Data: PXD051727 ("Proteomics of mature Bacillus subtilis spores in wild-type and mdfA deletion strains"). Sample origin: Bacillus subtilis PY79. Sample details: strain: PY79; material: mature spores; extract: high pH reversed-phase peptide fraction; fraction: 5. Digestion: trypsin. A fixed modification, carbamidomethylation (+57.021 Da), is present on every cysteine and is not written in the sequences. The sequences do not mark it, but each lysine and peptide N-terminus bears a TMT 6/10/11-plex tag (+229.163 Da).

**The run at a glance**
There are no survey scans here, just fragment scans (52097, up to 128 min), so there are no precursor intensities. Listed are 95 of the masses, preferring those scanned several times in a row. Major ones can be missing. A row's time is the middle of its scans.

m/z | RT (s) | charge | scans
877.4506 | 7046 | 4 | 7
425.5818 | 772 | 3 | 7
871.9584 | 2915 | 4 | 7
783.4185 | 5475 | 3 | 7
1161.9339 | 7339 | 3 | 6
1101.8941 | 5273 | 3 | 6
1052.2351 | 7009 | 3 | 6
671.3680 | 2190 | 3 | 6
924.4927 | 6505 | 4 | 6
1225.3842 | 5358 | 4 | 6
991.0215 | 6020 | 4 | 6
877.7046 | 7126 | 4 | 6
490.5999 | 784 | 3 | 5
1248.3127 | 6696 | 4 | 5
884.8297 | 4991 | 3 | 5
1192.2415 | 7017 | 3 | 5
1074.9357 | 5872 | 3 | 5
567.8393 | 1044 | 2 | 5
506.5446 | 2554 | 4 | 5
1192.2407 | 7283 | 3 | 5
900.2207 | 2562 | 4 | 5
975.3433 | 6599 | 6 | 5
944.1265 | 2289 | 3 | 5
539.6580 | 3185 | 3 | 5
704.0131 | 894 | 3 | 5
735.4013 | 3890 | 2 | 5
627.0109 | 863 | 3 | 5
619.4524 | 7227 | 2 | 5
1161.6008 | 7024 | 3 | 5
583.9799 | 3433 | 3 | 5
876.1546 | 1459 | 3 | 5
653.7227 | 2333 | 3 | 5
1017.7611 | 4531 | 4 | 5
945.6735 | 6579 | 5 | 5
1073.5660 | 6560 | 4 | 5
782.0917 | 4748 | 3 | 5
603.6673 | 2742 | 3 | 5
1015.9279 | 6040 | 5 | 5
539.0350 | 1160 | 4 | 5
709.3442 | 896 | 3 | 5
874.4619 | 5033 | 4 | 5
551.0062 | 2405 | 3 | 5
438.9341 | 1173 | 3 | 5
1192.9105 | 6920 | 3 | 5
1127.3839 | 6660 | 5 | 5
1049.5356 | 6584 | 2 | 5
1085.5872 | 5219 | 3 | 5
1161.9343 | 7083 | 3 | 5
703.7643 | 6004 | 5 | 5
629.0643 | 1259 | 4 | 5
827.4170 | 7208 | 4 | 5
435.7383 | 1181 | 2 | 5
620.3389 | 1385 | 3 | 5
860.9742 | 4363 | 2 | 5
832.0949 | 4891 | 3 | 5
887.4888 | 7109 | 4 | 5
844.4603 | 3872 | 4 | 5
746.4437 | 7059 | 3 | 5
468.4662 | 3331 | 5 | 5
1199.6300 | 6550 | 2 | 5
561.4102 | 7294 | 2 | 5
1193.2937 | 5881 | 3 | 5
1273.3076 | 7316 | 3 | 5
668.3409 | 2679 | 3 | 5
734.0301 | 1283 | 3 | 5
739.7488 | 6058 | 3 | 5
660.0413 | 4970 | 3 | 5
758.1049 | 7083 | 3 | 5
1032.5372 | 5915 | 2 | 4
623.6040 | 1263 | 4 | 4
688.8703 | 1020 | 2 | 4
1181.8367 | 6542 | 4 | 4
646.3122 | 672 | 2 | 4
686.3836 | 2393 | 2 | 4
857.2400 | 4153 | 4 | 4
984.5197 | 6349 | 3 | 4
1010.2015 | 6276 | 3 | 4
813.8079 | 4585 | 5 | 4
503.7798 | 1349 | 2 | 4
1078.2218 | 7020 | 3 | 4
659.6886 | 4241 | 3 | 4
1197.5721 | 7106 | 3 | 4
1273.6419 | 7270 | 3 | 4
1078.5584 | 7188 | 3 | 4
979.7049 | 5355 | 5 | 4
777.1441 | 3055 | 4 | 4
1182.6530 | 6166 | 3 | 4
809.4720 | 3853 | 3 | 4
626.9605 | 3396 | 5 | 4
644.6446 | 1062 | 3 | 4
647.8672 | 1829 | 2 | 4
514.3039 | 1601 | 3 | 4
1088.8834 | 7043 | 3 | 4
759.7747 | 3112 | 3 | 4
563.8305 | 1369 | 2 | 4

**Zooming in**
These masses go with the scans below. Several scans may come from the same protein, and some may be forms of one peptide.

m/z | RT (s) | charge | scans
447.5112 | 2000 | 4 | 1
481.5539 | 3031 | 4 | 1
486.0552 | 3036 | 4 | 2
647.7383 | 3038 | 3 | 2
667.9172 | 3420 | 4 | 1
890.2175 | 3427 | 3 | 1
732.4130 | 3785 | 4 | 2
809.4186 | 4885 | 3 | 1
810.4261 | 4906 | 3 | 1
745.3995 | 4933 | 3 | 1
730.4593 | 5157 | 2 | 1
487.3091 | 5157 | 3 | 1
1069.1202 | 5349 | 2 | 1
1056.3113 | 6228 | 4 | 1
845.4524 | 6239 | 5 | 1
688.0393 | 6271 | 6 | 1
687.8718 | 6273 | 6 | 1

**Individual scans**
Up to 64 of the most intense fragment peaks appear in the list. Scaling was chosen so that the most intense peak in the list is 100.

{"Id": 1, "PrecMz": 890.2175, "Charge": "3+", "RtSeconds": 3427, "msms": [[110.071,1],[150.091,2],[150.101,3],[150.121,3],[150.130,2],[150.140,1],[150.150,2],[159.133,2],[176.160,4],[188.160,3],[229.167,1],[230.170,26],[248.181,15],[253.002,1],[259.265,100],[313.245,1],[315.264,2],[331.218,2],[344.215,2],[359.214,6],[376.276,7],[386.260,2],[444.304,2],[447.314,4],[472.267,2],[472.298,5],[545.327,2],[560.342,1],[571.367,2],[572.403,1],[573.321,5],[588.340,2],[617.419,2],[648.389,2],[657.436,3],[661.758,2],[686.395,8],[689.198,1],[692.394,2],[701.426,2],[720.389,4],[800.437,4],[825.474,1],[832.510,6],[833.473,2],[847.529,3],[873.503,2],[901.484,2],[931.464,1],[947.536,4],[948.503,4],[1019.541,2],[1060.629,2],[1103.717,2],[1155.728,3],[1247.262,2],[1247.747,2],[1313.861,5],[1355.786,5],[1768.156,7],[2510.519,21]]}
Possible identities:
#1 ELVDNTPKPLKEGIAK, probability 0.99
Source protein: Large ribosomal subunit protein bL12 (rplL, P02394)
Peak identities: 230.170 cleaved tag; 686.395 b4; 376.276 y1; 1768.156 y10; 359.214 b1; 1313.861 y8; 472.298 b2; 1355.786 b8; 800.437 b5; 447.314 y2; 657.436 y8++; 1155.728 y15++; 331.218 a1; 444.304 a2; 617.419 y4; 571.367 b3; 901.484 b6; 1103.717 y6

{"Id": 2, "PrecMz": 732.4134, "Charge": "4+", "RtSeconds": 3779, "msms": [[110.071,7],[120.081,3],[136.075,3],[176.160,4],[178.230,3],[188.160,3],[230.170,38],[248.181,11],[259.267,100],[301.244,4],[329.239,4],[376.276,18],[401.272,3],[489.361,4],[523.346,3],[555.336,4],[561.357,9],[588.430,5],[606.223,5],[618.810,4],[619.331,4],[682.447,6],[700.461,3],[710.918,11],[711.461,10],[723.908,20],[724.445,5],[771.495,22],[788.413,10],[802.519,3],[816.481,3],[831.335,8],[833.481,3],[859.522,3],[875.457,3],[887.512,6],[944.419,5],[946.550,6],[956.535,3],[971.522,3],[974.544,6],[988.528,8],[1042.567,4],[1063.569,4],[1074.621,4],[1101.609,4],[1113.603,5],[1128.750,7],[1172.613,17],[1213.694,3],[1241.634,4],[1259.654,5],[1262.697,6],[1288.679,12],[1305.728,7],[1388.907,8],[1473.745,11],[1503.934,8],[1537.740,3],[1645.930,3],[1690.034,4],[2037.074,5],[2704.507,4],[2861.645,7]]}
Possible identities:
#1 RETVTASM[+15.9949]DSVDFLKPIGQK selected as M+1, probability 0.99
Source protein: Uncharacterized acyl-CoA thioester hydrolase YkhA (ykhA, P49851)
Peak identities: 230.170 cleaved tag; 771.495 y5; 376.276 y1; 1172.613 b9-CH4SO; 1473.745 b12-CH4SO; 561.357 y3; 1388.907 y8; 1503.934 y9; 1128.750 y6; 974.544 b7; 887.512 b6; 946.550 a7; 1259.654 b10-CH4SO; 618.810 b9++; 1690.034 y11; 956.535 b7-H2O; 859.522 a6; 816.481 b5; 1537.740 b12; 120.081 Imm-F

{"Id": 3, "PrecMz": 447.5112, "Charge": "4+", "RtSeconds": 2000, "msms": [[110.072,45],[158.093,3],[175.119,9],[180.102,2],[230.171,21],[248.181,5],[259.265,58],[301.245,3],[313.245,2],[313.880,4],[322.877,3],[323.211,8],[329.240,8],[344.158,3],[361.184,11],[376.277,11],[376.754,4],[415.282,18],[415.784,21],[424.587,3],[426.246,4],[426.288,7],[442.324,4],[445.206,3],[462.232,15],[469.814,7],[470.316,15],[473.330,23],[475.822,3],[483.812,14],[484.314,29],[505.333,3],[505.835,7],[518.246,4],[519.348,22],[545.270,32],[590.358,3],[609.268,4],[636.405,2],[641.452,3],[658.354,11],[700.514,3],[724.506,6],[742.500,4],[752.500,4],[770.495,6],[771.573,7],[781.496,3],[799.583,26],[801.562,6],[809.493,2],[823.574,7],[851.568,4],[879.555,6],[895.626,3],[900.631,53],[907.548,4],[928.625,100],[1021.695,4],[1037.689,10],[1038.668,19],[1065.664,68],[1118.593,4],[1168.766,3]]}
Possible identities:
#1 VIKEHLM[+15.9949]TGER, probability 0.99
Source protein: Uncharacterized acyl-CoA thioester hydrolase YkhA (ykhA, P49851)
Peak identities: 928.625 b4; 900.631 a4; 110.072 Imm-H; 545.270 y5-CH4SO; 799.583 b3; 230.171 cleaved tag; 462.232 y4; 658.354 y6-CH4SO; 361.184 y3; 175.119 y1; 329.240 b1; 442.324 b2; 609.268 y5; 301.245 a1; 158.093 y1-NH3; 344.158 y3-NH3; 445.206 y4-NH3

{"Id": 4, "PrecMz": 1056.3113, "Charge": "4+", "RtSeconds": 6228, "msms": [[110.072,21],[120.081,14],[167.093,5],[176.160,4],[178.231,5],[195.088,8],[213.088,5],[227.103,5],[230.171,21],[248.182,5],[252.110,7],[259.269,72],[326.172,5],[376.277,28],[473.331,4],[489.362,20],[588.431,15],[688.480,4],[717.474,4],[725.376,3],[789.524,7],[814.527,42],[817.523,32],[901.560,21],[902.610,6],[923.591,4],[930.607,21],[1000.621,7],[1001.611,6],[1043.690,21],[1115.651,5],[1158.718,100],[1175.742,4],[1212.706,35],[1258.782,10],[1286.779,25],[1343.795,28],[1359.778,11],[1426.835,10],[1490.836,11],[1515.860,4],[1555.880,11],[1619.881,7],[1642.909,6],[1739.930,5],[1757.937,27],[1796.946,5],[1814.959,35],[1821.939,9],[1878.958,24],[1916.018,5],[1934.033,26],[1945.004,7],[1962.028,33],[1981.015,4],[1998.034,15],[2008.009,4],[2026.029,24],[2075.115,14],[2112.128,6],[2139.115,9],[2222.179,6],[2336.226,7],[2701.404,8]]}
Possible identities:
#1 TKEILDQGM[+15.9949]ESDGFIFNLGHGVFPDVSPEVLK, probability 0.99
Source protein: Uroporphyrinogen decarboxylase (hemE, P32395)
Peak identities: 1158.718 b6; 814.527 y5; 1212.706 y9; 1814.959 b13-CH4SO; 1962.028 b14-CH4SO; 817.523 b3; 1343.795 b8; 376.277 y1; 1757.937 b12-CH4SO; 1286.779 b7; 2026.029 b14; 1878.958 b13; 230.171 cleaved tag; 930.607 b4; 1043.690 b5; 110.072 Imm-H; 901.560 y6; 489.362 y2; 588.431 y3; 1998.034 a14; 2075.115 b15-CH4SO; 120.081 Imm-F; 1359.778 y10; 1555.880 b10-CH4SO; 1490.836 b9; 1426.835 b9-CH4SO; 1258.782 a7; 1821.939 b12; 2139.115 b15; 195.088 int(GH); 1000.621 y7; 2336.226 b17-CH4SO; 1619.881 b10; 789.524 a3; 252.110 int(GHG); 2222.179 b16-CH4SO; 902.610 a4; 1642.909 b11-CH4SO; 167.093 int(GH-CO); 213.088 int(PD); 227.103 int(PE); 1115.651 y8; 326.172 int(PEV); 1515.860 y12; 717.474 y4; 688.480 b2; 2008.009 b14-H2O

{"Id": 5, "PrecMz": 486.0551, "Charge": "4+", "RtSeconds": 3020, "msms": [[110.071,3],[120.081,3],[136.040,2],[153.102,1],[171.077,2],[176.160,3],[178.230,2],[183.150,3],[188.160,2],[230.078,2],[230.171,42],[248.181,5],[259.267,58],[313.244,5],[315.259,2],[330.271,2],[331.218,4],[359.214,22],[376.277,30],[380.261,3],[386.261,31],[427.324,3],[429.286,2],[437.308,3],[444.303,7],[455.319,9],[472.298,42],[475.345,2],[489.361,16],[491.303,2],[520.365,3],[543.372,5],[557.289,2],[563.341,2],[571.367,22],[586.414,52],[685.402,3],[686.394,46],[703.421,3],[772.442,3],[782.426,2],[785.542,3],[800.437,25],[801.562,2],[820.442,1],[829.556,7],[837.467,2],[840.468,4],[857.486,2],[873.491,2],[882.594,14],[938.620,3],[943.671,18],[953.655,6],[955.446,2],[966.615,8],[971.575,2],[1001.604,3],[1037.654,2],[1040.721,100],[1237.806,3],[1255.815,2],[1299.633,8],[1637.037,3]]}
Relative to scan 1, this peptide measures about 727.44 Da lighter. Shared peaks include scan 1's b1, b2, b3, b4, b5 and y1. Shifted by that mass: that scan's y8 to 586.414 (y3 here), y10 to 1040.721 (y5 here).
Possible identities:
#1 ELVDNTPKPLK, probability 0.99
Source protein: Large ribosomal subunit protein bL12 (rplL, P02394)
Peak identities: 1040.721 y5; 586.414 y3; 686.394 b4; 230.171 cleaved tag; 472.298 b2; 376.277 y1; 800.437 b5; 571.367 b3; 359.214 b1; 943.671 y4; 489.361 y2; 455.319 int(PK); 444.303 a2; 543.372 a3; 331.218 a1; 1237.806 y7-H2O; 427.324 int(PK-CO); 772.442 a5; 230.078 int(DN); 1255.815 y7; 782.426 b5-H2O

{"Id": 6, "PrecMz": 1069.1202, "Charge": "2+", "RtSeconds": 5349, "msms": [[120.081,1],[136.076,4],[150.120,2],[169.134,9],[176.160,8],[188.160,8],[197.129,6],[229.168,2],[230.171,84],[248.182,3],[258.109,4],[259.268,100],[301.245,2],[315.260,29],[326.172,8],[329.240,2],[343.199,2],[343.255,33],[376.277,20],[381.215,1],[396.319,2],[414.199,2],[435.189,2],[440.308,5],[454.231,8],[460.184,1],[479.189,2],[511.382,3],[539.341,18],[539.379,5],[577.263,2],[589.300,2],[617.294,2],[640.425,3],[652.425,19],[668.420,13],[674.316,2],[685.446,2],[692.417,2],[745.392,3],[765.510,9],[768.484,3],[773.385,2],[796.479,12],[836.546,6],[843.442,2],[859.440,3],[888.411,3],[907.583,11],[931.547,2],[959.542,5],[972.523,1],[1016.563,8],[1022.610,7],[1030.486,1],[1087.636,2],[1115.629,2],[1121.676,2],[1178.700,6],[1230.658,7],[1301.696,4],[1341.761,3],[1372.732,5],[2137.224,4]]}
Possible identities:
#1 LPVEQYGVDAAILYK, probability 0.99
Source protein: Uroporphyrinogen decarboxylase (hemE, P32395)
Peak identities: 230.171 cleaved tag; 343.255 b1; 315.260 a1; 376.277 y1; 652.425 y3; 539.341 y2; 668.420 b4; 796.479 b5; 907.583 y6; 765.510 y4; 169.134 int(PV-CO); 1016.563 b7; 326.172 int(PVE); 454.231 int(PVEQ); 1230.658 b9; 1022.610 y7; 197.129 int(PV); 1178.700 y9; 836.546 y5; 440.308 b2; 959.542 b6; 1372.732 b11; 539.379 b3; 1301.696 b10; 258.109 int(EQ); 136.076 Imm-Y; 2137.224 precursor; 511.382 a3; 640.425 a4; 1341.761 y10; 768.484 a5; 1115.629 b8; 617.294 int(PVEQY); 931.547 a6; 674.316 int(PVEQYG); 435.189 int(YGVD); 1121.676 y8; 1087.636 a8

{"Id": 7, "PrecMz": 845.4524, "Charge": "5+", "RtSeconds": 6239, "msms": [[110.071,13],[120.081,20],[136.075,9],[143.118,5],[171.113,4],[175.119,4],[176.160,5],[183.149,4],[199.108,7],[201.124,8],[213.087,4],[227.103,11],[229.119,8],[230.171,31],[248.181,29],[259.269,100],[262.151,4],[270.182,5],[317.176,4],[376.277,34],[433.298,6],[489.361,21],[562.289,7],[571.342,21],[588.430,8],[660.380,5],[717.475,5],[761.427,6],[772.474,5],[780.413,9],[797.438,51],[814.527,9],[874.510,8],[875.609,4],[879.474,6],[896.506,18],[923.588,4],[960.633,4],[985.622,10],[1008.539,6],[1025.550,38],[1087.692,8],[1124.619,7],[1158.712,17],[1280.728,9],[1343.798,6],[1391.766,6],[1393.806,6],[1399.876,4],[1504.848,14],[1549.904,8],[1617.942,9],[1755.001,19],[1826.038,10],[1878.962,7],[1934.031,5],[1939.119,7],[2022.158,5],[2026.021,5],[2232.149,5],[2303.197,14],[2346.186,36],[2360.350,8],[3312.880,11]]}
Possible identities:
#1 TKEILDQGM[+15.9949]ESDGFIFNLGHGVFPDVSPEVLK selected as M+1, probability 0.75
#2 TKEILDQGM[+15.9949]ESDGFIFN[+0.9840]LGHGVFPDVSPEVLK, probability 0.10
Either deamidation, or the instrument picked a heavier isotope.
Source protein: Uroporphyrinogen decarboxylase (hemE, P32395)
Peak identities (first sequence): 376.277 y1; 230.171 cleaved tag; 489.361 y2; 120.081 Imm-F; 1158.712 b6; 110.071 Imm-H; 814.527 y5; 588.430 y3; 1878.962 b13; 1343.798 b8; 717.475 y4; 2026.021 b14

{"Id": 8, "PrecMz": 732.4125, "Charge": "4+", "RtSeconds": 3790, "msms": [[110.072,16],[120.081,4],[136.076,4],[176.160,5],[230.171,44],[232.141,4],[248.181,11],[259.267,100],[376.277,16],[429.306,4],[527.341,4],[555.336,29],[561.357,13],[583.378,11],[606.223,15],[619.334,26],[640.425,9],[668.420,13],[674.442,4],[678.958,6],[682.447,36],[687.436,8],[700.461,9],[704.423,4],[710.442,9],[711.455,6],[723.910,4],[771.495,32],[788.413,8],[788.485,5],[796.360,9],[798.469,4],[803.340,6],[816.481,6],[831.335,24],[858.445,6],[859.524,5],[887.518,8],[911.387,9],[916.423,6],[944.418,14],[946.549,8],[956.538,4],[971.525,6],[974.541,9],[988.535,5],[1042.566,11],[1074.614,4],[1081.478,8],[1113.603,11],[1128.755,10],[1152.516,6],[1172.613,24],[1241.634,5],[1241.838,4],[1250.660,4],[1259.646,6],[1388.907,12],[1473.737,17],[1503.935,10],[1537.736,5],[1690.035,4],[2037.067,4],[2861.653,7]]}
Possible identities:
#1 RETVTASM[+15.9949]DSVDFLKPIGQK selected as M+1, probability 0.99
Source protein: Uncharacterized acyl-CoA thioester hydrolase YkhA (ykhA, P49851)
Peak identities: 230.171 cleaved tag; 771.495 y5; 1172.613 b9-CH4SO; 1473.737 b12-CH4SO; 376.277 y1; 561.357 y3; 1388.907 y8; 1503.935 y9; 1128.755 y6; 974.541 b7; 887.518 b6; 946.549 a7; 816.481 b5; 1259.646 b10-CH4SO; 859.524 a6; 788.485 a5; 1537.736 b12; 1241.838 y7; 674.442 y4; 1690.035 y11; 956.538 b7-H2O; 120.081 Imm-F; 798.469 b5-H2O

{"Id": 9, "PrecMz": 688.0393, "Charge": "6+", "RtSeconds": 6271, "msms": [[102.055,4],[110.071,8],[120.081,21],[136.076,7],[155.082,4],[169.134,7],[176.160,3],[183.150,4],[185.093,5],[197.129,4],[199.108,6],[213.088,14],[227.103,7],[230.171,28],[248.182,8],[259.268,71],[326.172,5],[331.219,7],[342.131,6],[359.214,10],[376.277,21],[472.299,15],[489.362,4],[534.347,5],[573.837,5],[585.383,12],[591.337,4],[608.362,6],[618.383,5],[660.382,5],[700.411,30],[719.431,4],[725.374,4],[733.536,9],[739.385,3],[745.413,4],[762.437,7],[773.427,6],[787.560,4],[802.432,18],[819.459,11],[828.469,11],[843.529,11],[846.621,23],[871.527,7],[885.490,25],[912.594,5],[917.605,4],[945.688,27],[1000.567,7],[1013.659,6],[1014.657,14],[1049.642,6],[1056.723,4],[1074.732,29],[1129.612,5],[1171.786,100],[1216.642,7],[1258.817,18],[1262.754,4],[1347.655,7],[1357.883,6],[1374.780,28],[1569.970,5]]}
Possible identities:
#1 EILDQGM[+15.9949]ESDGFIFNLGHGVFPDVSPEVLKK selected as M+2, probability 0.95
Source protein: Uroporphyrinogen decarboxylase (hemE, P32395)
Peak identities: 1171.786 y6; 700.411 b4; 1074.732 y5; 230.171 cleaved tag; 945.688 y4; 885.490 b6; 846.621 y3; 120.081 Imm-F; 376.277 y1; 1258.817 y7; 472.299 b2; 213.088 int(PD); 585.383 b3; 828.469 b5; 359.214 b1; 733.536 y2; 110.071 Imm-H; 331.219 a1; 227.103 int(PE); 199.108 int(PE-CO); 1357.883 y8; 1569.970 y10; 326.172 int(PEV); 185.093 int(SP); 1056.723 y5-H2O; 102.055 Imm-E

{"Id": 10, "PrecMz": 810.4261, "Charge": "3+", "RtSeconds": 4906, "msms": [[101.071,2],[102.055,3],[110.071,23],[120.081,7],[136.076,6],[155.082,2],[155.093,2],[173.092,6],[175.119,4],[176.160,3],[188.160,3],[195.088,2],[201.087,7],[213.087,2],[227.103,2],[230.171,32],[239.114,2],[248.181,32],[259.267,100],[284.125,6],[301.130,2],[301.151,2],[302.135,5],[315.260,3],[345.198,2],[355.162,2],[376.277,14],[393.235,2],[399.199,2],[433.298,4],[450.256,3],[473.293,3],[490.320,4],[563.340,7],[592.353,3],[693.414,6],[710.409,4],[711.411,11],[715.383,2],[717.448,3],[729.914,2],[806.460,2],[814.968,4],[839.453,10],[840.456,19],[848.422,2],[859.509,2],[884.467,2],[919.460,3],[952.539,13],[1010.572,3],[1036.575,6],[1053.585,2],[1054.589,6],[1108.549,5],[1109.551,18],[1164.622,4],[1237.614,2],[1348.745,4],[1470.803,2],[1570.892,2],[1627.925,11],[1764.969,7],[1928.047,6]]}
Possible identities:
#1 YGLFEITHQPELCAYVTR selected as M+3, probability 0.85
#2 anything else, probability 0.15
Source protein: Uroporphyrinogen decarboxylase (hemE, P32395)
Peak identities: 230.171 cleaved tag; 110.071 Imm-H; 840.456 b5 13C; 1109.551 y9 13C; 952.539 b6; 711.411 b4 13C; 839.453 b5; 120.081 Imm-F; 563.340 b3; 1054.589 b7 13C; 136.076 Imm-Y; 1108.549 y9; 175.119 y1; 710.409 b4; 102.055 Imm-E; 450.256 b2; 101.071 Imm-Q; 1053.585 b7; 393.235 b1

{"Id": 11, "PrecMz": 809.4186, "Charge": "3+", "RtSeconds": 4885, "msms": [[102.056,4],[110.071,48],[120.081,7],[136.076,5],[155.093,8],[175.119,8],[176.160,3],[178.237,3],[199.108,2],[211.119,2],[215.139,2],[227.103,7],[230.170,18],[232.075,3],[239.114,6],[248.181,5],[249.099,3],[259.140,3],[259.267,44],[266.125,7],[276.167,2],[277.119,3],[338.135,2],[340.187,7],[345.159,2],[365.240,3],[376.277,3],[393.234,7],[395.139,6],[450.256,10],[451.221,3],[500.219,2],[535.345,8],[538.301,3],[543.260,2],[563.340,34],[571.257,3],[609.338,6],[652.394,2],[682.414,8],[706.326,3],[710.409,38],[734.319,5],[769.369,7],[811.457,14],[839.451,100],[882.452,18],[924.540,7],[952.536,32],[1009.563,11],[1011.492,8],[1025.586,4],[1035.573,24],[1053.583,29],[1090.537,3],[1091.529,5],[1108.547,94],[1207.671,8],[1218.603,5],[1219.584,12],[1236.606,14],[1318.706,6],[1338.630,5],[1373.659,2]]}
Possible identities:
#1 YGLFEITHQPELCAYVTR, probability 0.99
Source protein: Uroporphyrinogen decarboxylase (hemE, P32395)
Peak identities: 839.451 b5; 1108.547 y9; 110.071 Imm-H; 710.409 b4; 563.340 b3; 952.536 b6; 1053.583 b7; 1035.573 b7-H2O; 882.452 y7; 230.170 cleaved tag; 811.457 a5; 1236.606 y10; 1219.584 y10-NH3; 450.256 b2; 1011.492 y8; 535.345 a3; 175.119 y1; 682.414 a4; 769.369 y6; 924.540 a6; 393.234 b1; 340.187 int(PEL); 120.081 Imm-F; 227.103 int(PE); 266.125 int(HQ); 239.114 int(TH); 395.139 int(CAY); 1318.706 b9; 609.338 y5; 136.076 Imm-Y; 1218.603 y10-H2O; 734.319 int(PELCAY); 1091.529 y9-NH3; 102.056 Imm-E; 1025.586 a7; 571.257 int(PELCA); 277.119 int(FE); 538.301 y4; 365.240 a1; 259.140 y2-NH3; 232.075 int(CA); 1090.537 y9-H2O; 1373.659 y11; 211.119 int(TH-CO); 276.167 y2; 345.159 int(LCA); 199.108 int(PE-CO); 215.139 int(IT); 500.219 int(PELC)

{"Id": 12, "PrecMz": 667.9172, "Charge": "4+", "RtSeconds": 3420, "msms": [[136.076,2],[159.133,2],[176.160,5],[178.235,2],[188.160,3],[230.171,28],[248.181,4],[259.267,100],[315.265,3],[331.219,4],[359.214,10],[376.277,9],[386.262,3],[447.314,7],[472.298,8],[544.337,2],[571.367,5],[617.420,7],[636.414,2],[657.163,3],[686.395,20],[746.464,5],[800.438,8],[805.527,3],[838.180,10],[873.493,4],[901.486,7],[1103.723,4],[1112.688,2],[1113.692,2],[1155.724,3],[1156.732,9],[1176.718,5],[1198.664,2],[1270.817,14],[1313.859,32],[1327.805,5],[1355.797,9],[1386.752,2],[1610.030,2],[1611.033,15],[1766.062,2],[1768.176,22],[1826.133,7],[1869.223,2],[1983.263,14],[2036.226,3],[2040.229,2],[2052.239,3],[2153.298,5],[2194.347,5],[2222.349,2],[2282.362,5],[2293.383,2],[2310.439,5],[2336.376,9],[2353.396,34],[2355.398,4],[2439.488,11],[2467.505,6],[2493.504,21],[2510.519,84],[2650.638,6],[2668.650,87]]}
The same neutral mass as scan 1, in a different charge state and at about the same time. Shared peaks include scan 1's b8, y1, y2, y4, y6, y8, y10 and y15++.
Possible identities:
#1 ELVDNTPKPLKEGIAK, probability 0.99
Source protein: Large ribosomal subunit protein bL12 (rplL, P02394)
Peak identities: 2668.650 precursor; 1313.859 y8; 230.171 cleaved tag; 1768.176 y10; 686.395 b4; 1983.263 y12; 359.214 b1; 376.277 y1; 1355.797 b8; 472.298 b2; 800.438 b5; 901.486 b6; 617.420 y4; 447.314 y2; 2310.439 y15; 746.464 y5; 571.367 b3; 1327.805 a8; 2194.347 a14; 1103.723 y6; 331.219 a1; 873.493 a6; 2052.239 b12; 1155.724 y15++; 2293.383 b15; 2222.349 b14; 1869.223 y11

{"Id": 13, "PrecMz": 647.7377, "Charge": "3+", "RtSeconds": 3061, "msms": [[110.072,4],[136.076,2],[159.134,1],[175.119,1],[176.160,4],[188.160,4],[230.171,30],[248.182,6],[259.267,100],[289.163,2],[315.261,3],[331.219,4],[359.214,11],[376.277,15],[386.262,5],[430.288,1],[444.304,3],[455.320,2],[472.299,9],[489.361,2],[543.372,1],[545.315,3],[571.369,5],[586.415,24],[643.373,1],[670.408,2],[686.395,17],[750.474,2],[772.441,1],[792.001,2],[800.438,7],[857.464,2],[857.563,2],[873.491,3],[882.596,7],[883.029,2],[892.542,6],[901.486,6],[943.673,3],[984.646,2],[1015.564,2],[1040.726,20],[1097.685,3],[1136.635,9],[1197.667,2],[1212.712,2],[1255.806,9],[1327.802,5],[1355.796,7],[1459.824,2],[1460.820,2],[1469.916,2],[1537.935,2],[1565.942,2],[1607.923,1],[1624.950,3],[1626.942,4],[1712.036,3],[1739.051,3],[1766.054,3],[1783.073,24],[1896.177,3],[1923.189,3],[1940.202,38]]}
The same neutral mass as scan 5, in a different charge state. The peaks in common include that scan's b3, b4, b5, y1, y2, y3, y4 and y5.
Possible identities:
#1 ELVDNTPKPLK, probability 0.99
Source protein: Large ribosomal subunit protein bL12 (rplL, P02394)
Peak identities: 230.171 cleaved tag; 586.415 y3; 1040.726 y5; 686.395 b4; 376.277 y1; 359.214 b1; 472.299 b2; 800.438 b5; 1355.796 b8; 901.486 b6; 571.369 b3; 1327.802 a8; 331.219 a1; 444.304 a2; 943.673 y4; 873.491 a6; 1469.916 y9; 489.361 y2; 670.408 int(NTPK); 792.001 y10++; 1565.942 b10; 1537.935 a10; 772.441 a5; 543.372 a3

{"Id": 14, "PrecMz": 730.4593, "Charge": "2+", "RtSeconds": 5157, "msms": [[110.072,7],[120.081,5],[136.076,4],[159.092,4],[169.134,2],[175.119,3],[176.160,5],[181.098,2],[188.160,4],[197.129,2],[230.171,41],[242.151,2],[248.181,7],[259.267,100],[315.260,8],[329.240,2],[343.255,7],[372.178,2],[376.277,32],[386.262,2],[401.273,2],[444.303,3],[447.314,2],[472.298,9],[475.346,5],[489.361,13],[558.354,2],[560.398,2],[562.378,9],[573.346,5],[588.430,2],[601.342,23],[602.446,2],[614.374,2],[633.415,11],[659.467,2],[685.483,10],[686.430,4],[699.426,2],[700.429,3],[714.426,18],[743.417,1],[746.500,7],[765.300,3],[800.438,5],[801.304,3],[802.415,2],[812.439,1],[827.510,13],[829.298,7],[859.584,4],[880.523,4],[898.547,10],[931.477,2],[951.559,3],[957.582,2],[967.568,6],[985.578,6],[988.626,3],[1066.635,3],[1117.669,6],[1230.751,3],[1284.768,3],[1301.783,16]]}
Possible identities:
#1 IEEIIASVK, probability 0.99
Source protein: Large ribosomal subunit protein bL12 (rplL, P02394)
Peak identities: 230.171 cleaved tag; 376.277 y1; 601.342 b3; 714.426 b4; 827.510 b5; 633.415 y4; 898.547 b6; 562.378 y3; 472.298 b2; 315.260 a1; 343.255 b1; 746.500 y5; 1117.669 y8; 985.578 b7; 967.568 b7-H2O; 573.346 a3; 475.346 y2; 859.584 y6; 686.430 a4; 1066.635 b8-H2O; 988.626 y7; 444.303 a2; 957.582 a7; 372.178 int(EEI)

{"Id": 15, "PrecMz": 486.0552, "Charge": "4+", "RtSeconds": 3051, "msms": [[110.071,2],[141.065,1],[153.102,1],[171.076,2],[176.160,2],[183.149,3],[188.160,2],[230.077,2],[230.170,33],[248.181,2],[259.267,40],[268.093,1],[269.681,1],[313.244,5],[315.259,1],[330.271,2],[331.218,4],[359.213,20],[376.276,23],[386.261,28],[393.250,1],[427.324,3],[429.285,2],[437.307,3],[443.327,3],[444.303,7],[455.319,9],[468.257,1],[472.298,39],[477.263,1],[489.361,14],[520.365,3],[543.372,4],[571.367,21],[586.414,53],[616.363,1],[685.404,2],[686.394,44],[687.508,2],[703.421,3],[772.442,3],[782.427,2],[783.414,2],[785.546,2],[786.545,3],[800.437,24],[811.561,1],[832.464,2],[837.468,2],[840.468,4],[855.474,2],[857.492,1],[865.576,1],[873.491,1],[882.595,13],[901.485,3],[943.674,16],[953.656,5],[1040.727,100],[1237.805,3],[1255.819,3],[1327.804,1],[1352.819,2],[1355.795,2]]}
Same precursor as scan 5. Recurring here: scan 5's b4, b5, y1, y2, y3, y4, y5 and y7.
Possible identities:
#1 ELVDNTPKPLK, probability 0.99
Source protein: Large ribosomal subunit protein bL12 (rplL, P02394)
Peak identities: 1040.727 y5; 586.414 y3; 686.394 b4; 472.298 b2; 230.170 cleaved tag; 800.437 b5; 376.276 y1; 571.367 b3; 359.213 b1; 943.674 y4; 489.361 y2; 455.319 int(PK); 444.303 a2; 543.372 a3; 331.218 a1; 772.442 a5; 427.324 int(PK-CO); 1237.805 y7-H2O; 901.485 b6; 1255.819 y7; 230.077 int(DN); 1355.795 b8; 782.427 b5-H2O; 783.414 b5-NH3; 1327.804 a8; 873.491 a6

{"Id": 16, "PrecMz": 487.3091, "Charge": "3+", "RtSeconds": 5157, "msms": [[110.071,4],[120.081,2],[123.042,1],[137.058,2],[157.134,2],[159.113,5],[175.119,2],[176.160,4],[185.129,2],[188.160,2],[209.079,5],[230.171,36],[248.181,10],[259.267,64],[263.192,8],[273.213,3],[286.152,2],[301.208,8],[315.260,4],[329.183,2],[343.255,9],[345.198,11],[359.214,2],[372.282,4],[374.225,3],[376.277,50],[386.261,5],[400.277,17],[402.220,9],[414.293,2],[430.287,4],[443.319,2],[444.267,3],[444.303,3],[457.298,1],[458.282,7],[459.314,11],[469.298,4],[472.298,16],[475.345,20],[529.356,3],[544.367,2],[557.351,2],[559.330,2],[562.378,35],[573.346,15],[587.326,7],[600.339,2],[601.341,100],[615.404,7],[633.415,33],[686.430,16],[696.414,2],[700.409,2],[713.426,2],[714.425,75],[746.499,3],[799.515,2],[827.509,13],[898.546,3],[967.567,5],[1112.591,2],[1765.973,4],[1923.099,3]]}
Same neutral mass as scan 14, at another charge and at about the same time. Recurring here: that scan's b4, b5, b6, y1, y2, y3, y4 and y5.
Possible identities:
#1 IEEIIASVK, probability 0.99
Source protein: Large ribosomal subunit protein bL12 (rplL, P02394)
Peak identities: 601.341 b3; 714.425 b4; 376.277 y1; 230.171 cleaved tag; 562.378 y3; 633.415 y4; 475.345 y2; 686.430 a4; 472.298 b2; 573.346 a3; 827.509 b5; 343.255 b1; 615.404 y4-H2O; 967.567 b7-H2O; 315.260 a1; 746.499 y5; 444.303 a2; 898.546 b6; 157.134 int(IA-CO); 185.129 int(IA); 544.367 y3-H2O; 799.515 a5; 696.414 b4-H2O

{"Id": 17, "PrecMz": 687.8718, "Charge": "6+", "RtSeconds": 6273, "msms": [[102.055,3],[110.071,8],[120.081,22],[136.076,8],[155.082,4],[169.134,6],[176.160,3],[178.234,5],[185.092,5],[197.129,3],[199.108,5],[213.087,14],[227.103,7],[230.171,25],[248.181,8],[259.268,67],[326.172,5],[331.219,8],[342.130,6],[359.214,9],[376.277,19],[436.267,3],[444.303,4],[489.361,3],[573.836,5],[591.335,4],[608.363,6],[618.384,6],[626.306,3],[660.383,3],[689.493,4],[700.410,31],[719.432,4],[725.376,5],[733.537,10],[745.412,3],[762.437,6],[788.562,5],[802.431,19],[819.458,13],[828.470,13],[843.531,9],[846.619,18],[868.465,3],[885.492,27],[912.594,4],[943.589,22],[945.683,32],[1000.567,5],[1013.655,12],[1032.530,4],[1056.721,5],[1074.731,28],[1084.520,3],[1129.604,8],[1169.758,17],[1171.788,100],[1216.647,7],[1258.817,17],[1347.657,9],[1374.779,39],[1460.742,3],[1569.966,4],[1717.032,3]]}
Possible identities:
#1 EILDQGM[+15.9949]ESDGFIFNLGHGVFPDVSPEVLKK selected as M+1, probability 0.85
#2 anything else, probability 0.15
Source protein: Uroporphyrinogen decarboxylase (hemE, P32395)
Peak identities: 1171.788 y6; 945.683 y4; 700.410 b4; 1074.731 y5; 885.492 b6; 230.171 cleaved tag; 120.081 Imm-F; 376.277 y1; 846.619 y3; 1258.817 y7; 213.087 int(PD); 828.470 b5; 733.537 y2; 359.214 b1; 110.071 Imm-H; 331.219 a1; 227.103 int(PE); 199.108 int(PE-CO); 1056.721 y5-H2O; 185.092 int(SP); 326.172 int(PEV); 1032.530 b7; 1569.966 y10; 444.303 a2; 102.055 Imm-E; 1717.032 y11; 868.465 b6-NH3

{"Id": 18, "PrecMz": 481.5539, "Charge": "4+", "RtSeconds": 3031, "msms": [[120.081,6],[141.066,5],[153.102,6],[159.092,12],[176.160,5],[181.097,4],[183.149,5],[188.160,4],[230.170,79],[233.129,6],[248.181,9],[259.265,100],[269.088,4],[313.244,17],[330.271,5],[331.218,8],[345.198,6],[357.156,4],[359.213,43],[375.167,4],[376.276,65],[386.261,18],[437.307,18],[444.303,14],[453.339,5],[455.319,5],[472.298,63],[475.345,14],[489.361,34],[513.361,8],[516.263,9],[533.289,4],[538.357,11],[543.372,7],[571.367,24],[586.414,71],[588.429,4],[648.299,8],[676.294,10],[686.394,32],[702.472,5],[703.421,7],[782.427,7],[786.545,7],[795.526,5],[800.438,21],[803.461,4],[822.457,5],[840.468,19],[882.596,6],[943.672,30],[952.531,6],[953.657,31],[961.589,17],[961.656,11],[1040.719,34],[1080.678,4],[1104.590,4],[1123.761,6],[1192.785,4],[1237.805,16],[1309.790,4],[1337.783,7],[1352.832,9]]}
Compared with scan 13, the neutral mass is about 18.00 Da lighter. The peaks in common include scan 13's b3, b4, b5, y1, y2, y3, y4 and y5. Shifted by that mass: scan 13's b8 to 1337.783.
Possible identities:
#1 ELVDNT[-18.0106]PKPLK, probability 0.90
Source protein: Large ribosomal subunit protein bL12 (rplL, P02394)
Peak identities: 230.170 cleaved tag; 586.414 y3; 376.276 y1; 472.298 b2; 359.213 b1; 1040.719 y5; 489.361 y2; 686.394 b4; 943.672 y4; 571.367 b3; 800.438 b5; 1237.805 y7; 444.303 a2; 538.357 int(T[-18.0106]PK); 1352.832 y8; 331.218 a1; 1337.783 b8; 782.427 b5-H2O; 543.372 a3; 153.102 int(T[-18.0106]P-CO); 1123.761 y6; 455.319 int(PK); 181.097 int(T[-18.0106]P); 1309.790 a8

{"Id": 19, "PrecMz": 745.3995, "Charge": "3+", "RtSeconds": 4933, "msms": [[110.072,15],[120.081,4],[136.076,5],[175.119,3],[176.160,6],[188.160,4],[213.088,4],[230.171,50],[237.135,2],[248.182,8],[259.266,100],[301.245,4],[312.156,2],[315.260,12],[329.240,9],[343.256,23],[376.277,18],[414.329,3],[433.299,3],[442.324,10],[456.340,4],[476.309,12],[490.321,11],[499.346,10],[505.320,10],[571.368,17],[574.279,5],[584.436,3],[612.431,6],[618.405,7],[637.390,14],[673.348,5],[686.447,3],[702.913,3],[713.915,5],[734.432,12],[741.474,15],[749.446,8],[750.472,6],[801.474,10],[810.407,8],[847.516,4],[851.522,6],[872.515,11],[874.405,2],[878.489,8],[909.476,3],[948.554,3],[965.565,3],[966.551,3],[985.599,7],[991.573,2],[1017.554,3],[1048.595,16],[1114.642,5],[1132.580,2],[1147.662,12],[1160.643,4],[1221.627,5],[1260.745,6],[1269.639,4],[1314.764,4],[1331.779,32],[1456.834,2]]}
Possible identities:
#1 VFPLDTN[+0.9840]N[+0.9840]HNTLFGGK, probability 0.95
Source protein: Uncharacterized acyl-CoA thioester hydrolase YkhA (ykhA, P49851)
Peak identities: 230.171 cleaved tag; 376.277 y1; 110.072 Imm-H; 637.390 y4; 476.309 b2; 490.321 y3; 801.474 b5; 329.240 b1; 851.522 y6; 750.472 y5; 301.245 a1; 120.081 Imm-F; 1269.639 b9; 1017.554 b7; 433.299 y2; 686.447 b4; 965.565 y7; 1132.580 b8

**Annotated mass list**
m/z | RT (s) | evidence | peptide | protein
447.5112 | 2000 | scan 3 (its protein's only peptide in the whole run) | VIKEHLM[+15.9949]TGER | ykhA (rests on one peptide)
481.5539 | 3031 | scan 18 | ELVDNT[-18.0106]PKPLK | rplL
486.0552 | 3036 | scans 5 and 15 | ELVDNTPKPLK | rplL
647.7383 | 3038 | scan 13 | ELVDNTPKPLK | rplL
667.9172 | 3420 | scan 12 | ELVDNTPKPLKEGIAK | rplL
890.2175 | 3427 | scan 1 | ELVDNTPKPLKEGIAK | rplL
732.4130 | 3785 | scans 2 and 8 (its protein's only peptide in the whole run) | RETVTASM[+15.9949]DSVDFLKPIGQK selected as M+1 | ykhA (rests on one peptide)
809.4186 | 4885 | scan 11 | YGLFEITHQPELCAYVTR | hemE
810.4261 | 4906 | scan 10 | YGLFEITHQPELCAYVTR selected as M+3 | hemE
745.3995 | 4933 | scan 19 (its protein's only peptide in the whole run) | VFPLDTN[+0.9840]N[+0.9840]HNTLFGGK | ykhA (rests on one peptide)
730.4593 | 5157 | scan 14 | IEEIIASVK | rplL
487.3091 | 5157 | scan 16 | IEEIIASVK | rplL
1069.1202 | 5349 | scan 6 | LPVEQYGVDAAILYK | hemE
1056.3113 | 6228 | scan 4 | TKEILDQGM[+15.9949]ESDGFIFNLGHGVFPDVSPEVLK | hemE
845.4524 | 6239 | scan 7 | TKEILDQGM[+15.9949]ESDGFIFNLGHGVFPDVSPEVLK selected as M+1 (uncertain) | hemE
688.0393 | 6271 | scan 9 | EILDQGM[+15.9949]ESDGFIFNLGHGVFPDVSPEVLKK selected as M+2 | hemE
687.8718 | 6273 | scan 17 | EILDQGM[+15.9949]ESDGFIFNLGHGVFPDVSPEVLKK selected as M+1 | hemE

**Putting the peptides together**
- Scans 1, 5, 12, 13, 14, 15, 16 and 18: 3 peptides of Large ribosomal subunit protein bL12 (rplL, P02394). These scans cover residues 5-13 and 88-103 of its 123 residues.
- Scans 2, 3, 8 and 19: 3 peptides of Uncharacterized acyl-CoA thioester hydrolase YkhA (ykhA, P49851). These scans cover residues 20-35, 54-73 and 96-106 of its 172 residues.
- Scans 4, 6, 7, 9, 10, 11 and 17: 4 peptides of Uroporphyrinogen decarboxylase (hemE, P32395). These scans cover residues 45-77 and 303-335 of its 353 residues.